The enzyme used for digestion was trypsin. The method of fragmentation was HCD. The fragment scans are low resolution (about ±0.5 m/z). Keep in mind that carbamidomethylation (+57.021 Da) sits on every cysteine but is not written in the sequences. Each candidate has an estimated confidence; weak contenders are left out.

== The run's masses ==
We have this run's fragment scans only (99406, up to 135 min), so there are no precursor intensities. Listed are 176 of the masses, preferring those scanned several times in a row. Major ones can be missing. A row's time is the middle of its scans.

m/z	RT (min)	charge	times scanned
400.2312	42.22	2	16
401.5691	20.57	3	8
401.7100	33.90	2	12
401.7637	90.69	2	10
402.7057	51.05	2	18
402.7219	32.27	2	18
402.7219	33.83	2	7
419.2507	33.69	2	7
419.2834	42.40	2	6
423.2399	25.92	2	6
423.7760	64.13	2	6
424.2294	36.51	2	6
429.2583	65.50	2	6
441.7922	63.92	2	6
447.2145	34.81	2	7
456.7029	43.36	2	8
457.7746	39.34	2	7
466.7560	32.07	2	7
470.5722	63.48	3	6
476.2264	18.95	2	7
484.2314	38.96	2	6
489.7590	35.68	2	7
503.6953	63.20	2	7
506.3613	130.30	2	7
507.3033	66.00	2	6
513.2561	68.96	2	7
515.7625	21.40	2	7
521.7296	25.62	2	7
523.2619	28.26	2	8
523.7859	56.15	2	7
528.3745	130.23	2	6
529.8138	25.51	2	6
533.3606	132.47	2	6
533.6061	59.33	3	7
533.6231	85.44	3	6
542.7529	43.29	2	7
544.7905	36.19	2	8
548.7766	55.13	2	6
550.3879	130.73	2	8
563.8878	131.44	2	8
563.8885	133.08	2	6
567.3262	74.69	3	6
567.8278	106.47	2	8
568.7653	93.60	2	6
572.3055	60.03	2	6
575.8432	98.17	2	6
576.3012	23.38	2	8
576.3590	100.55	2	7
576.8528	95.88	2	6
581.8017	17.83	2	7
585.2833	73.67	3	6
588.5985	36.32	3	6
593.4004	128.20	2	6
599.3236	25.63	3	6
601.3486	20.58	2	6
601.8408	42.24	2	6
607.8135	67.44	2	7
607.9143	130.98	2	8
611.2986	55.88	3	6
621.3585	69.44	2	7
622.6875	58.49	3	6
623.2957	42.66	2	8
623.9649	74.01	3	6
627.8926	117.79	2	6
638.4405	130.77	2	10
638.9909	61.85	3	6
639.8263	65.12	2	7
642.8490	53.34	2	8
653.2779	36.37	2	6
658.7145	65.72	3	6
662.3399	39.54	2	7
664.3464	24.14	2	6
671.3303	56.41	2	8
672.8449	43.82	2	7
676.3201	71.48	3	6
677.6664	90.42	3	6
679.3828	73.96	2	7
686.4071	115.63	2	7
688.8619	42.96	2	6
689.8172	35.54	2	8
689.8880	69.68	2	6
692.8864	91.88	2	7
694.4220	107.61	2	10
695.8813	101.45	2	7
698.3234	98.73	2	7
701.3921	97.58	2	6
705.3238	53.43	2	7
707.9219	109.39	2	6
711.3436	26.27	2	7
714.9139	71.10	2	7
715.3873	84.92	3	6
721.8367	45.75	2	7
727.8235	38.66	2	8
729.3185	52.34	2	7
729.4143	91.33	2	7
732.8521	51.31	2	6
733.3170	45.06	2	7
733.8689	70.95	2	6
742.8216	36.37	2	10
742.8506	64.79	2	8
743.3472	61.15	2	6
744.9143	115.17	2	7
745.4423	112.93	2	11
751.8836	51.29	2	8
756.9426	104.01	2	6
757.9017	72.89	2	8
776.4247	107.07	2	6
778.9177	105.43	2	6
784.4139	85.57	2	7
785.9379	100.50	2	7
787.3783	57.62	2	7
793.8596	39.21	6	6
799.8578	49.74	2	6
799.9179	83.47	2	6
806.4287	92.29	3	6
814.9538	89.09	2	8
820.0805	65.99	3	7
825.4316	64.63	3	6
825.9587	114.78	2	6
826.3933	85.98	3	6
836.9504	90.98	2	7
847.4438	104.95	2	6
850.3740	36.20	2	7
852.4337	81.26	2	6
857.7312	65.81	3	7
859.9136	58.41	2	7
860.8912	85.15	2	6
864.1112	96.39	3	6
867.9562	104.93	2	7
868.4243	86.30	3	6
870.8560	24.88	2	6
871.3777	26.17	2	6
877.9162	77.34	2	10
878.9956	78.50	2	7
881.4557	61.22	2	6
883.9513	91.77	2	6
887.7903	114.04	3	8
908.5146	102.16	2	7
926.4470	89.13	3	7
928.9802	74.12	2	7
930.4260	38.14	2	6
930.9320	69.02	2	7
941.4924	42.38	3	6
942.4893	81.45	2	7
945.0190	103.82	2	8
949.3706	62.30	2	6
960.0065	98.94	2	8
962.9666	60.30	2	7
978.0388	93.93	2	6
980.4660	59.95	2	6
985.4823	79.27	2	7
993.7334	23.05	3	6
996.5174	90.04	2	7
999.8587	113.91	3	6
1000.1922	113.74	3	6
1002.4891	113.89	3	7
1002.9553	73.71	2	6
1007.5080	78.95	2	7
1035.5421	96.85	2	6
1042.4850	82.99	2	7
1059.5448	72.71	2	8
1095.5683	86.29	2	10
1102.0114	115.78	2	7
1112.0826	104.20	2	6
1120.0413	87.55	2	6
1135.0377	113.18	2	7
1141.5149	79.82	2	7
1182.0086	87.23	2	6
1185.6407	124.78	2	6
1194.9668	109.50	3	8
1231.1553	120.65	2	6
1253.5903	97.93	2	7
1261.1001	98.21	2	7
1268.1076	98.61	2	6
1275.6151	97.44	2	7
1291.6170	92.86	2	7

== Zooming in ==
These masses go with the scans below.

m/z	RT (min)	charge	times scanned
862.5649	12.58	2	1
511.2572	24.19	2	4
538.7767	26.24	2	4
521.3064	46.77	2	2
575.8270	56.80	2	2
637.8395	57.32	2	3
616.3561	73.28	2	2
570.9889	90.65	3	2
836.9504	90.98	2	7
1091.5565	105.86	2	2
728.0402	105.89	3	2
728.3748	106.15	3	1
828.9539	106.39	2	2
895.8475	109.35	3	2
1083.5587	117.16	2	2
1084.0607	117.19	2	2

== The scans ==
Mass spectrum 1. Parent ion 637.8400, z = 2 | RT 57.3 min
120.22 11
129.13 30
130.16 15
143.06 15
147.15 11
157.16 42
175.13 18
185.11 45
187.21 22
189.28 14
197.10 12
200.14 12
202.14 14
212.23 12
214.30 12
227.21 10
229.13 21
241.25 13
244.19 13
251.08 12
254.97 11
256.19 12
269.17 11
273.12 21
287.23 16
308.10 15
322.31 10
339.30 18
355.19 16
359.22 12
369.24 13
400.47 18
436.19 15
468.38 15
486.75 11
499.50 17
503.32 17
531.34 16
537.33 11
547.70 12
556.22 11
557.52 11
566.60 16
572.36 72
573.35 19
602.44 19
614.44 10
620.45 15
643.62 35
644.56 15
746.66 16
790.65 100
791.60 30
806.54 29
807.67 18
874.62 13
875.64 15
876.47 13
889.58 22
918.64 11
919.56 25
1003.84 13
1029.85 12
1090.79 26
Sequence: ALSNVFAPQEAK (99%)
Explained peaks: 120.22 [immonium F] | 147.15 [y1] | 157.16 [a2] | 185.11 [b2] | 244.19 [a3] | 322.31 [y6++] | 369.24 [b4-NH3] | 468.38 [b5-NH3] | 572.36 [y5] | 573.35 [y5 13C] | 602.44 [y11++] | 614.44 [b6-H2O] | 643.62 [y6] | 644.56 [y6 13C] | 790.65 [y7] | 791.60 [y7 13C] | 889.58 [y8] | 1003.84 [y9] | 1090.79 [y10]

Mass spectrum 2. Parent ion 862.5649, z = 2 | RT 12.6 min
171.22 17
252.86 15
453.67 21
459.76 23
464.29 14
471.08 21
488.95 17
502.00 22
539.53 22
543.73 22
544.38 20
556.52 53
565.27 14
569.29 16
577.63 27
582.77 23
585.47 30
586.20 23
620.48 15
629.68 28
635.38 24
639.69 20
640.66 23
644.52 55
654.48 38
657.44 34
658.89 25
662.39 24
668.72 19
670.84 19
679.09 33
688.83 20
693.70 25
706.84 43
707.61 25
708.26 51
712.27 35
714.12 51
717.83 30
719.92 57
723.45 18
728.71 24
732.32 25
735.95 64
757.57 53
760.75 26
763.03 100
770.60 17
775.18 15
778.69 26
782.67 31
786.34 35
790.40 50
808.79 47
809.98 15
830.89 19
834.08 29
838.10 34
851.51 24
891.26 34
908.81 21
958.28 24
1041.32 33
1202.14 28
Sequence: none found

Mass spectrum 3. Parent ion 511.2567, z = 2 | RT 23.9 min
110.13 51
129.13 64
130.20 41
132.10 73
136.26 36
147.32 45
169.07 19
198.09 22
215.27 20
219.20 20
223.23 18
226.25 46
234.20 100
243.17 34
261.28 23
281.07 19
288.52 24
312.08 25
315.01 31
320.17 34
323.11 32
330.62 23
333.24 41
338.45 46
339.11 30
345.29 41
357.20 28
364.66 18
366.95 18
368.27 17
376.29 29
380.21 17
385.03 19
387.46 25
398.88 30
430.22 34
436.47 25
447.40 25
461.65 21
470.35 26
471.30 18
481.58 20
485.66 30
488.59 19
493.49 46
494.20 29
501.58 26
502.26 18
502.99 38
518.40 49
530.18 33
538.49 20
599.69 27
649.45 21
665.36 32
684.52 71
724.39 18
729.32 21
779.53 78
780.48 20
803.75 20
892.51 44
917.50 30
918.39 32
Sequence: NQNFGQVSK (99%)
Explained peaks: 129.13 [y1-H2O] | 147.32 [y1] | 215.27 [a2] | 234.20 [y2] | 243.17 [b2] | 333.24 [y3] | 339.11 [b3-H2O] | 357.20 [b3] | 502.26 [prec-H2O++] | 518.40 [y5] | 665.36 [y6] | 779.53 [y7] | 780.48 [y7 13C]

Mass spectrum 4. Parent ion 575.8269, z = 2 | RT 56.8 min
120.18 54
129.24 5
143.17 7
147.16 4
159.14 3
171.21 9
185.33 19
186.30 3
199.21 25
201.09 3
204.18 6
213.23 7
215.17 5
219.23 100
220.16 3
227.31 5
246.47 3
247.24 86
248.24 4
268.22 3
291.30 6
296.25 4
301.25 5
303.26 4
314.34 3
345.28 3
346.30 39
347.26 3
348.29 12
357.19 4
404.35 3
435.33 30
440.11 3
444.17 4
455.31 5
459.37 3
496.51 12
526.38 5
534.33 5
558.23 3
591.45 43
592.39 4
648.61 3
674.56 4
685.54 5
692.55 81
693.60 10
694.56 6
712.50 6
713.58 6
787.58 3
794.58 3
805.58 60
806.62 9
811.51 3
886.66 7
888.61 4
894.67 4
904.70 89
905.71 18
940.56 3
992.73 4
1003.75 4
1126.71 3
Sequence: FVVITGVSGSGK (99%)
Explained peaks: 129.24 [y1-H2O] | 147.16 [y1] | 204.18 [y2] | 219.23 [a2] | 247.24 [b2] | 291.30 [y3] | 296.25 [y7++] | 346.30 [b3] | 348.29 [y4] | 435.33 [y5] | 459.37 [b4] | 534.33 [y6] | 591.45 [y7] | 592.39 [y7 13C] | 692.55 [y8] | 693.60 [y8 13C] | 787.58 [y9-H2O] | 805.58 [y9] | 806.62 [y9 13C] | 886.66 [y10-H2O] | 904.70 [y10] | 905.71 [y10 13C] | 1003.75 [y11]

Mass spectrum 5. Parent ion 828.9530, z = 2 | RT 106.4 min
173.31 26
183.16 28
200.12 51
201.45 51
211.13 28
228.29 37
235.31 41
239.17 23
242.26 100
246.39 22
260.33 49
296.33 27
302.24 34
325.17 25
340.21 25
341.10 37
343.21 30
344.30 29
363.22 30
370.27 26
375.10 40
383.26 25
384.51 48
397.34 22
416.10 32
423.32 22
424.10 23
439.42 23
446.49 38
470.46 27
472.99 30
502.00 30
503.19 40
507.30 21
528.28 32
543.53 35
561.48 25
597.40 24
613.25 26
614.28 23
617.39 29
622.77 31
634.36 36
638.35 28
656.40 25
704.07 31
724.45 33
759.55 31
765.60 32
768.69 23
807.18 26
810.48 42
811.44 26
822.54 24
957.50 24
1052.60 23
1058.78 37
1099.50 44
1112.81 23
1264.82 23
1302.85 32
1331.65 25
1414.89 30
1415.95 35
Sequence: LQIDEGLMNQLAALK (90%)
Explained peaks: 242.26 [b2] | 260.33 [y2] | 470.46 [b4] | 638.35 [b6-H2O] | 656.40 [b6] | 1058.78 [y10] | 1302.85 [y12] | 1415.95 [y13]

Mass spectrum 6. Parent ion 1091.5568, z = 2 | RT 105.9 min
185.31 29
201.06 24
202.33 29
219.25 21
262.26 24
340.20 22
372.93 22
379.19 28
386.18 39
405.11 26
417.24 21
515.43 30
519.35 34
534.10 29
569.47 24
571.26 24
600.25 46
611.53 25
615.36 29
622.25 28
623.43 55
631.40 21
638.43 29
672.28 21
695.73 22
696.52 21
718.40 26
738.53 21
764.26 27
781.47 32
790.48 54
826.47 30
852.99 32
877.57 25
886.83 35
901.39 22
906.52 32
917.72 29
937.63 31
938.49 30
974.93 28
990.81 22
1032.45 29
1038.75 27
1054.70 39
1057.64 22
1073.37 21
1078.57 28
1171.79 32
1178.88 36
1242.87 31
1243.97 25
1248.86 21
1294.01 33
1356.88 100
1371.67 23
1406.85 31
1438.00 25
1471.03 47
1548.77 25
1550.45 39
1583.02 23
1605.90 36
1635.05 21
Sequence: VLSGQDLLNAAYSLDGAM[Oxidation]TVK (90%)
Explained peaks: 185.31 [a2] | 600.25 [b6] | 622.25 [y12++ or y6] | 695.73 [b7-H2O] | 826.47 [b8] | 937.63 [y9] | 1171.79 [y11] | 1242.87 [y12] | 1243.97 [y12 13C] | 1356.88 [y13] | 1583.02 [y15]

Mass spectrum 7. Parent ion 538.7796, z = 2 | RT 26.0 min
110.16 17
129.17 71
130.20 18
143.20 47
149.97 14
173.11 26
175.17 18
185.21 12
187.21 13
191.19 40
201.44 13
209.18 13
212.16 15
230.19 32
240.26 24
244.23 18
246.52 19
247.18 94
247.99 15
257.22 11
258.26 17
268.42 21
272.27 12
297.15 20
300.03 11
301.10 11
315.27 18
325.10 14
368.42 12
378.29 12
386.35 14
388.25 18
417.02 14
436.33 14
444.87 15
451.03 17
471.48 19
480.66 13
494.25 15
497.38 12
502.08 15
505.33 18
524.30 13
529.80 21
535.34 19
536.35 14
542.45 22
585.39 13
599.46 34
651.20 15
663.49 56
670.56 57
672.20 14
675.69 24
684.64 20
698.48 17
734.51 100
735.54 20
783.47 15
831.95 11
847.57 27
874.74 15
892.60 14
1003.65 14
Sequence: AGTLAQM[Oxidation]AAAR (99%)
Explained peaks: 129.17 [b2] | 175.17 [y1] | 212.16 [b3-H2O] | 230.19 [b3] | 268.42 [y5++] | 315.27 [a4] | 386.35 [a5] | 388.25 [y4] | 524.30 [b6-H2O] | 529.80 [prec-H2O++] | 535.34 [y5] | 542.45 [b6] | 663.49 [y6] | 734.51 [y7] | 735.54 [y7 13C] | 847.57 [y8]

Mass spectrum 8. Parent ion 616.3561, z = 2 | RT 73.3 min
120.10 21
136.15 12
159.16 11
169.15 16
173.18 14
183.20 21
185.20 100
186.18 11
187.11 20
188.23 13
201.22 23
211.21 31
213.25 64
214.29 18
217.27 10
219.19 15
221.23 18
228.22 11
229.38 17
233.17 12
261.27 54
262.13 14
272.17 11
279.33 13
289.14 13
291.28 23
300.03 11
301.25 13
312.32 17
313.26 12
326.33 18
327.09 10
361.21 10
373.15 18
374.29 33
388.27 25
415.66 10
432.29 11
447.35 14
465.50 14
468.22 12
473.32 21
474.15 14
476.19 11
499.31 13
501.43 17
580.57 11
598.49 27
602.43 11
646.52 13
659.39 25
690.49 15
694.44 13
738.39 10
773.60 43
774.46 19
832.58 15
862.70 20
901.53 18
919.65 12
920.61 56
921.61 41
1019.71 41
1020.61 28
Sequence: VLVFNGEVIGGK (99%)
Explained peaks: 120.10 [immonium F] | 185.20 [a2] | 213.25 [b2] | 261.27 [y3] | 312.32 [b3] | 374.29 [y4] | 473.32 [y5] | 602.43 [y6] | 659.39 [y7] | 773.60 [y8] | 774.46 [y8 13C] | 920.61 [y9] | 921.61 [y9 13C] | 1019.71 [y10] | 1020.61 [y10 13C]

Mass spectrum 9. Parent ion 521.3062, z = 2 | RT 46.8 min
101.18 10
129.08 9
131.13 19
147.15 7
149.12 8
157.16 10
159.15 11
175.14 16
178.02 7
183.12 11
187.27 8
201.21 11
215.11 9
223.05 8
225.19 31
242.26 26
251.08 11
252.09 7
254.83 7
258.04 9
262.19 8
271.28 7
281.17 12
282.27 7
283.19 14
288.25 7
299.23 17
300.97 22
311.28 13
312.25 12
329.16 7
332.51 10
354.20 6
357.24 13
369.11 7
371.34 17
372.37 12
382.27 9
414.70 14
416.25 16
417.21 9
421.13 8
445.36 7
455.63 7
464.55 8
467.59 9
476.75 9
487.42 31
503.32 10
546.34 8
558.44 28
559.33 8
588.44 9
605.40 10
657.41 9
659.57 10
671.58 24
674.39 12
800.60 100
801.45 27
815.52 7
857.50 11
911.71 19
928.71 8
Sequence: IQELAAQIR (99%)
Explained peaks: 157.16 [y1-H2O] | 175.14 [y1] | 225.19 [b2-NH3] | 242.26 [b2] | 271.28 [y2-NH3] | 288.25 [y2] | 354.20 [b3-NH3] | 371.34 [b3] | 416.25 [y3] | 487.42 [y4] | 558.44 [y5] | 559.33 [y5 13C] | 671.58 [y6] | 800.60 [y7] | 801.45 [y7 13C] | 928.71 [y8]

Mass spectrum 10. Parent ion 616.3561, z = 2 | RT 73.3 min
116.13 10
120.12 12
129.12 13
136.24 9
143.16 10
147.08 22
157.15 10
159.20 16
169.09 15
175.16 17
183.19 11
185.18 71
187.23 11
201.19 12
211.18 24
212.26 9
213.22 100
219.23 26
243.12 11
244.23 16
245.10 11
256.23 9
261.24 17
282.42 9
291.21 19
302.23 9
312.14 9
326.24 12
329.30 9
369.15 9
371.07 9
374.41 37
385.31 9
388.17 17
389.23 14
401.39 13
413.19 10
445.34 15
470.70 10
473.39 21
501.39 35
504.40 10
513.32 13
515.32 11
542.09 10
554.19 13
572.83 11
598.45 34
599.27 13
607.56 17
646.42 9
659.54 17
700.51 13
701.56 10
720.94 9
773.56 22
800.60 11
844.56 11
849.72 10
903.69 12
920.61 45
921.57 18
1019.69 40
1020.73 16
Same precursor as scan 8 and at about the same time. Shared peaks include scan 8's b2, y3, y4, y5, y7, y8, y9 and y10.
Sequence: VLVFNGEVIGGK (99%)
Explained peaks: 120.12 [immonium F] | 185.18 [a2] | 187.23 [y2-NH3] | 213.22 [b2] | 244.23 [y3-NH3] | 261.24 [y3] | 374.41 [y4] | 473.39 [y5] | 501.39 [y10-H2O++] | 607.56 [prec-H2O++] | 659.54 [y7] | 773.56 [y8] | 920.61 [y9] | 921.57 [y9 13C] | 1019.69 [y10] | 1020.73 [y10 13C]

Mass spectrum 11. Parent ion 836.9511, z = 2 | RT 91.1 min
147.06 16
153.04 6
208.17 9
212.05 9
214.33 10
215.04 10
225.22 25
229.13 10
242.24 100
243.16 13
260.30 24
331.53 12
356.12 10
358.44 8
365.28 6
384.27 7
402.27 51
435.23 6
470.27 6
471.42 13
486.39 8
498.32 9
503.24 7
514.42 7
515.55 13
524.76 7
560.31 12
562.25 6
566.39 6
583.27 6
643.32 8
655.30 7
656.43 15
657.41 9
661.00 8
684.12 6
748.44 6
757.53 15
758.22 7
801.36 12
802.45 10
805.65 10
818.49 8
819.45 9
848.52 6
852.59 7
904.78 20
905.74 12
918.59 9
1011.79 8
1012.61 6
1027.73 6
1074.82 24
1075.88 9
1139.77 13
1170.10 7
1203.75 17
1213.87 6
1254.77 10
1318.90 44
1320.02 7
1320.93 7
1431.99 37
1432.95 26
Relative to scan 5, the neutral mass is about 16.00 Da heavier. The peaks in common include that scan's b2, b4, b6 and y2. Shifted by that mass: that scan's y10 to 1074.82, y12 to 1318.90, y13 to 1431.99.
Sequence: LQIDEGLM[Oxidation]NQLAALK (99%)
Explained peaks: 147.06 [y1] | 214.33 [a2] | 225.22 [b2-NH3] | 242.24 [b2] | 260.30 [y2] | 331.53 [y3] | 384.27 [y4-H2O] | 402.27 [y4] | 470.27 [b4] | 498.32 [y5-NH3] | 515.55 [y5] | 643.32 [y6] | 656.43 [b6] | 657.41 [b6 13C] | 757.53 [y7] | 904.78 [y8] | 905.74 [y8 13C] | 1074.82 [y10] | 1075.88 [y10 13C] | 1203.75 [y11] | 1254.77 [b11-NH3] | 1318.90 [y12] | 1320.02 [y12 13C] | 1431.99 [y13] | 1432.95 [y13 13C]

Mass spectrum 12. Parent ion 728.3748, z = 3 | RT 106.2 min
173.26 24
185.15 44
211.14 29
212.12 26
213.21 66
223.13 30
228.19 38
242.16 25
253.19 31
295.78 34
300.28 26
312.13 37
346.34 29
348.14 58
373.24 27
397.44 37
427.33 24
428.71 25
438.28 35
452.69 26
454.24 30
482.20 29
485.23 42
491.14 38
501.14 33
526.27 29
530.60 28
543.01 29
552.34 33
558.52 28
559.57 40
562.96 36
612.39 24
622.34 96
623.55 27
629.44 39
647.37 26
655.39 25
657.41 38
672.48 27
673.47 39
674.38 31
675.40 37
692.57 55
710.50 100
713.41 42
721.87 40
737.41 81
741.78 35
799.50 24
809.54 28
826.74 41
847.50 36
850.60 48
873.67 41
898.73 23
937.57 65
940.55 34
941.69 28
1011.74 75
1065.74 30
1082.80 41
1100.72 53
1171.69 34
Sequence: VLSGQDLLNAAYSLDGAM[Oxidation]TVK isolated at M+1 (99%)
Explained peaks: 185.15 [a2] | 213.21 [b2] | 228.19 [y2-H2O] | 300.28 [b3] | 485.23 [b5] | 622.34 [y6] | 713.41 [b7] | 737.41 [y7] | 809.54 [b16++ or b8-NH3] | 826.74 [b8] | 850.60 [y8] | 937.57 [y9] | 940.55 [b9] | 1011.74 [b10] | 1082.80 [b11] | 1100.72 [y10] | 1171.69 [y11]

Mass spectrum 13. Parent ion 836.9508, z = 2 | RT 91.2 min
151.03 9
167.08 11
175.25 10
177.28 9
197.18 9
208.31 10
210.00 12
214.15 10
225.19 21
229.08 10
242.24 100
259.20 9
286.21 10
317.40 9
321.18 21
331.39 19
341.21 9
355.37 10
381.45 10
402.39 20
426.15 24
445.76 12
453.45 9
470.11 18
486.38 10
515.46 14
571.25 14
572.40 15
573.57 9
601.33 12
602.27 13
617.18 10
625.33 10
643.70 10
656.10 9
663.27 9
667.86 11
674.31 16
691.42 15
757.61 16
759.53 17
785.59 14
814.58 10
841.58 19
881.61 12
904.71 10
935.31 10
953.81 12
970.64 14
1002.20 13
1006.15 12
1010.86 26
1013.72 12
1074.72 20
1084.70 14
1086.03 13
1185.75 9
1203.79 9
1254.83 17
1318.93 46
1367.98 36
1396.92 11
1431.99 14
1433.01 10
Same precursor as scan 11 and at about the same time. The peaks in common include that scan's y4, y5, y7, y8, y10, y11, y12 and y13.
Sequence: LQIDEGLM[Oxidation]NQLAALK (99%)
Explained peaks: 225.19 [b2-NH3] | 242.24 [b2] | 331.39 [y3] | 355.37 [b3] | 402.39 [y4] | 515.46 [y5] | 757.61 [y7] | 904.71 [y8] | 1074.72 [y10] | 1185.75 [y11-H2O] | 1203.79 [y11] | 1318.93 [y12] | 1431.99 [y13] | 1433.01 [y13 13C]

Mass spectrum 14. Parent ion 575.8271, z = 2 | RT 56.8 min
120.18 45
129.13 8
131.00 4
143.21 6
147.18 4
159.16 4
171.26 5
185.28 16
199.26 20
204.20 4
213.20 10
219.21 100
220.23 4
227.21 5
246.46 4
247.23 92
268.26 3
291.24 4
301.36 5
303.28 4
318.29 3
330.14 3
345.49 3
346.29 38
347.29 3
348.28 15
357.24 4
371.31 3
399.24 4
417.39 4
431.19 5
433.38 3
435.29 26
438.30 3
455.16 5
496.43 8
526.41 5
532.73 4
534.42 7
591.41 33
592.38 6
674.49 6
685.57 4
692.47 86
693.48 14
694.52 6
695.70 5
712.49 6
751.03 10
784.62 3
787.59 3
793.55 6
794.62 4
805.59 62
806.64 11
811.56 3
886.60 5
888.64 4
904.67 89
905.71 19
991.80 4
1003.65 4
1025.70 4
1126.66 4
Same precursor as scan 4 and at about the same time. Recurring here: scan 4's y4, y5, y6, y7, y8, y9, y10 and y11.
Sequence: FVVITGVSGSGK (99%)
Explained peaks: 129.13 [y1-H2O] | 147.18 [y1] | 204.20 [y2] | 219.21 [a2] | 247.23 [b2] | 291.24 [y3] | 318.29 [a3] | 346.29 [b3] | 348.28 [y4] | 417.39 [y5-H2O] | 435.29 [y5] | 534.42 [y6] | 591.41 [y7] | 592.38 [y7 13C] | 674.49 [y8-H2O] | 692.47 [y8] | 693.48 [y8 13C] | 787.59 [y9-H2O] | 805.59 [y9] | 806.64 [y9 13C] | 886.60 [y10-H2O] | 904.67 [y10] | 905.71 [y10 13C] | 1003.65 [y11]

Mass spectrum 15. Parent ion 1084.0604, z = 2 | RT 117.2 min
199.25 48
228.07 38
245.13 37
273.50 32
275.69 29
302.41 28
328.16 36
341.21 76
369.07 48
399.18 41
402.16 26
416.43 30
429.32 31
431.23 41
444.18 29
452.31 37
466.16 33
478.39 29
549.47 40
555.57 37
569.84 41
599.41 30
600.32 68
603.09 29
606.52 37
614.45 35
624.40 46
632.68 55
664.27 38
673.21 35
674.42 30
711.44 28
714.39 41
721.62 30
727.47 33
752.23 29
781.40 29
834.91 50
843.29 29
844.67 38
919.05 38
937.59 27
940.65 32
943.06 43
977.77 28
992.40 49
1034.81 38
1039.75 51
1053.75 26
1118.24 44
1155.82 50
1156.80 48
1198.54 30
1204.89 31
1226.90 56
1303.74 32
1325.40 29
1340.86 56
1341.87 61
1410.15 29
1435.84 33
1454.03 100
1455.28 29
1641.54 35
Sequence: VLSGQDLLNAAYSLDGAMTVK isolated at M+1 (99%)
Explained peaks: 478.39 [y4] | 549.47 [y5] | 600.32 [b6] | 606.52 [y6] | 721.62 [y7] | 940.65 [b9] | 977.77 [y19++] | 1155.82 [y11] | 1226.90 [y12] | 1340.86 [y13] | 1454.03 [y14]

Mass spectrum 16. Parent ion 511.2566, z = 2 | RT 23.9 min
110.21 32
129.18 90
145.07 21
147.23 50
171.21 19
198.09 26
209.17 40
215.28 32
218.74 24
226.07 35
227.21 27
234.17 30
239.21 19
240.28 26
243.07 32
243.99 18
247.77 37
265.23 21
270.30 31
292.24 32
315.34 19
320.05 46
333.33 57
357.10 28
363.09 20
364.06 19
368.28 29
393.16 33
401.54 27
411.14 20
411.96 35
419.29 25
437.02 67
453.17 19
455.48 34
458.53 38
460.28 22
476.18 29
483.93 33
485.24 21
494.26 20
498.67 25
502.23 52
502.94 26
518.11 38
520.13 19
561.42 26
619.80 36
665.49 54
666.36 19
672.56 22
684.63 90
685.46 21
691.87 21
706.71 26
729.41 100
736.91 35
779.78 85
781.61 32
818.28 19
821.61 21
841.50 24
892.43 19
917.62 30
Same precursor as scan 3 and at about the same time. Shared peaks include scan 3's b2, b3, y1, y2, y3, y5, y6 and y7.
Sequence: NQNFGQVSK (99%)
Explained peaks: 129.18 [y1-H2O] | 147.23 [y1] | 215.28 [a2] | 234.17 [y2] | 243.07 [b2] | 315.34 [y3-H2O] | 333.33 [y3] | 357.10 [b3] | 502.23 [prec-H2O++] | 518.11 [y5] | 561.42 [b5] | 665.49 [y6] | 666.36 [y6 13C] | 779.78 [y7]

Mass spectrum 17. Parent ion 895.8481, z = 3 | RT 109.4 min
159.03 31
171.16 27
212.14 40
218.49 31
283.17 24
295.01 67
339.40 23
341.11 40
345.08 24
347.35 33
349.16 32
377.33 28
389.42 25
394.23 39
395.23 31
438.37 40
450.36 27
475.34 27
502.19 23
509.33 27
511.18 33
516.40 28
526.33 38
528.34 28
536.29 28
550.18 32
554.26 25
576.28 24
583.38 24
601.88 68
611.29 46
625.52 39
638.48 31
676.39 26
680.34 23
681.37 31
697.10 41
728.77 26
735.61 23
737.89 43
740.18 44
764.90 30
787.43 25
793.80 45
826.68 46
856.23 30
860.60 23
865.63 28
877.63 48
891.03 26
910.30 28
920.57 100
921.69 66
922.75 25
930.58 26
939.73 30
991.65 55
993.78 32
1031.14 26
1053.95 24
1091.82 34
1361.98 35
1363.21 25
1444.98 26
Sequence: LVSAGTVAVNVAEIPNPNISAPLVALR (90%)
Explained peaks: 554.26 [y5-NH3] | 681.37 [y13++] | 737.89 [y14++] | 826.68 [y8] | 930.58 [b19++] | 939.73 [y9] | 1361.98 [y13]

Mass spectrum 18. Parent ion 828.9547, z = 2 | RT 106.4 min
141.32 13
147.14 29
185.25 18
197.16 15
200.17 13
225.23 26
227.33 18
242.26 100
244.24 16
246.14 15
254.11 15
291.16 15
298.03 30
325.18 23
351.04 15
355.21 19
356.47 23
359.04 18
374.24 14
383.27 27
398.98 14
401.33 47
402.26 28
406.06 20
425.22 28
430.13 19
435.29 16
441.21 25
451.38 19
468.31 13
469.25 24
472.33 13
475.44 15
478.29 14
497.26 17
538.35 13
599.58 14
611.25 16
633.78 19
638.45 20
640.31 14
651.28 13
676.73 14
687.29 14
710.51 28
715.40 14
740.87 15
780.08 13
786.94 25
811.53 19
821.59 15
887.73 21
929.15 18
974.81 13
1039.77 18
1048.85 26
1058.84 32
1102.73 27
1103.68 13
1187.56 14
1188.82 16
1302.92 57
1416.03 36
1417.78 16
The same precursor as scan 5 and at about the same time. Shared peaks include that scan's b2, y10, y12 and y13.
Sequence: LQIDEGLMNQLAALK (90%)
Explained peaks: 147.14 [y1] | 225.23 [b2-NH3] | 242.26 [b2] | 355.21 [b3] | 599.58 [b5] | 638.45 [b6-H2O] | 1058.84 [y10] | 1187.56 [y11] | 1302.92 [y12] | 1416.03 [y13]

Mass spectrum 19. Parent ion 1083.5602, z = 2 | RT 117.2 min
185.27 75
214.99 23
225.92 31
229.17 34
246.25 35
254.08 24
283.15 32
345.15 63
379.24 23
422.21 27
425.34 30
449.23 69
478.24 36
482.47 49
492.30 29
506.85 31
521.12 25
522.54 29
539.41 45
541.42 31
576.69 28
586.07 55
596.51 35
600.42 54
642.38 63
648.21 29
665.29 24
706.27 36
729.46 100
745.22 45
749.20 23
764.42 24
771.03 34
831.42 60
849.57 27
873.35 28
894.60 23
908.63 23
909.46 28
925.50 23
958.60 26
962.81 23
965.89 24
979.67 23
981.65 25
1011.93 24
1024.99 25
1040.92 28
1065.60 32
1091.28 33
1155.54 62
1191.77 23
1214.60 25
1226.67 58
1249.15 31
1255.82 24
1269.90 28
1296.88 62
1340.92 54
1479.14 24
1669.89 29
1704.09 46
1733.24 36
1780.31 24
Relative to scan 6, the neutral mass is about 15.99 Da lighter. Recurring here: scan 6's b6. Moved by the same mass: scan 6's y11 to 1155.54, y12 to 1226.67, y13 to 1340.92.
Sequence: VLSGQDLLNAAYSLDGAMTVK (90%)
Explained peaks: 185.27 [a2] | 246.25 [y2] | 478.24 [y4] | 600.42 [b6] | 1155.54 [y11] | 1226.67 [y12] | 1340.92 [y13]

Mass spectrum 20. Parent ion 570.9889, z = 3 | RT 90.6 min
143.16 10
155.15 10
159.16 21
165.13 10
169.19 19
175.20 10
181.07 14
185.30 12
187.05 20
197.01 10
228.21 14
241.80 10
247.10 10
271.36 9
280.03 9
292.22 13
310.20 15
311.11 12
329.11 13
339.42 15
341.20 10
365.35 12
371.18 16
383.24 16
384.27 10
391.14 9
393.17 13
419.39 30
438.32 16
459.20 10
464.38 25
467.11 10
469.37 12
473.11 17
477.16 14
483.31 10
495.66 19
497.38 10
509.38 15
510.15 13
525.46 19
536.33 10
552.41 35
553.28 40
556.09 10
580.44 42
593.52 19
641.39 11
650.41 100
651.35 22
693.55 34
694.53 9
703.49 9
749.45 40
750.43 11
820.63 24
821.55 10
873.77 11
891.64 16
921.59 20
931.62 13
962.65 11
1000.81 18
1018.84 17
Sequence: PVLQAALPTAVGEAAFR (99%)
Explained peaks: 169.19 [a2] | 175.20 [y1] | 438.32 [b4] | 464.38 [y4] | 509.38 [b5] | 552.41 [a6] | 580.44 [b6] | 650.41 [y6] | 651.35 [y6 13C] | 693.55 [b7] | 694.53 [b7 13C] | 749.45 [y7] | 750.43 [y7 13C] | 820.63 [y8] | 821.55 [y8 13C] | 891.64 [b9] | 921.59 [y9] | 962.65 [b10]

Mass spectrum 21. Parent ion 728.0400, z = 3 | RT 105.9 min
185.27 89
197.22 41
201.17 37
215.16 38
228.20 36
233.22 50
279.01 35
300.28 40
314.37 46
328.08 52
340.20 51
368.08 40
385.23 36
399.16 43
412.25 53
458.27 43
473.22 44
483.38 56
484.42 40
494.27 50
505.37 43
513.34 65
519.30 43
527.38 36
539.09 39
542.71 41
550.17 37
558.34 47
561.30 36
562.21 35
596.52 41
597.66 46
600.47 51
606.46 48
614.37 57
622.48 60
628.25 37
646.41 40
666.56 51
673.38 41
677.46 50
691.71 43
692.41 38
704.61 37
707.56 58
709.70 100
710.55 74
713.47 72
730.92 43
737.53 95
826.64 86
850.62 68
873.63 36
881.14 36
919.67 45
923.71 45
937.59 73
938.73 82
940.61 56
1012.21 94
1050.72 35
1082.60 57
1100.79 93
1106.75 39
Same neutral mass as scan 6, at another charge and at about the same time. The peaks in common include scan 6's b6, b8 and y9.
Sequence: VLSGQDLLNAAYSLDGAM[Oxidation]TVK (99%)
Explained peaks: 185.27 [a2] | 300.28 [b3] | 494.27 [y4] | 600.47 [b6] | 622.48 [y6] | 713.47 [b7] | 737.53 [y7] | 826.64 [b8] | 850.62 [y8] | 937.59 [y9] | 940.61 [b9]

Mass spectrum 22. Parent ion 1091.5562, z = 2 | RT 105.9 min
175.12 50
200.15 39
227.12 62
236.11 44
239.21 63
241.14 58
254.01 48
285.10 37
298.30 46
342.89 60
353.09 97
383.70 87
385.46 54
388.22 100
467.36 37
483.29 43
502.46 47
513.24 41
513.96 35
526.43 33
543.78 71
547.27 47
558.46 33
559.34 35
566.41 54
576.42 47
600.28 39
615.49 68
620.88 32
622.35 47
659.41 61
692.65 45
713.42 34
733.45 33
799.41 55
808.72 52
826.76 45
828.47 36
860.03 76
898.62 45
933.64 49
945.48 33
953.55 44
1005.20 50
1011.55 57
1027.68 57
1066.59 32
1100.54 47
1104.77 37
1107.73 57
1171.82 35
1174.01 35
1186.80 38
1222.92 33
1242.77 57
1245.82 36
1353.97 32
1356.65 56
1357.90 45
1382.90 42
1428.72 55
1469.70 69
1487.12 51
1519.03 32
The same neutral mass as scan 21, in a different charge state and at about the same time. Recurring here: scan 21's b6, b7 and y6.
Sequence: VLSGQDLLNAAYSLDGAM[Oxidation]TVK (90%)
Explained peaks: 467.36 [b5-H2O] | 600.28 [b6] | 622.35 [y6] | 713.42 [b7] | 1011.55 [b10] | 1100.54 [y10] | 1242.77 [y12] | 1245.82 [b12] | 1356.65 [y13] | 1469.70 [y14]

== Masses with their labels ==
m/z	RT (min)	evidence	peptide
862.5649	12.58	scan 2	unknown
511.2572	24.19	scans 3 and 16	NQNFGQVSK
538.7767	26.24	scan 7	AGTLAQM[Oxidation]AAAR
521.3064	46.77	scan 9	IQELAAQIR
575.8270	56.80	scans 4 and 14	FVVITGVSGSGK
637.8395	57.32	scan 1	ALSNVFAPQEAK
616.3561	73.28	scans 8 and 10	VLVFNGEVIGGK
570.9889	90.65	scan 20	PVLQAALPTAVGEAAFR
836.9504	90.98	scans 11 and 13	LQIDEGLM[Oxidation]NQLAALK
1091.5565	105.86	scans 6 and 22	VLSGQDLLNAAYSLDGAM[Oxidation]TVK
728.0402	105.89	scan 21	VLSGQDLLNAAYSLDGAM[Oxidation]TVK
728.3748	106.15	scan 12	VLSGQDLLNAAYSLDGAM[Oxidation]TVK isolated at M+1
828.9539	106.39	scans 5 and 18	LQIDEGLMNQLAALK
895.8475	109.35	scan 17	LVSAGTVAVNVAEIPNPNISAPLVALR
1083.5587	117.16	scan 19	VLSGQDLLNAAYSLDGAMTVK
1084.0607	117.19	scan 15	VLSGQDLLNAAYSLDGAMTVK isolated at M+1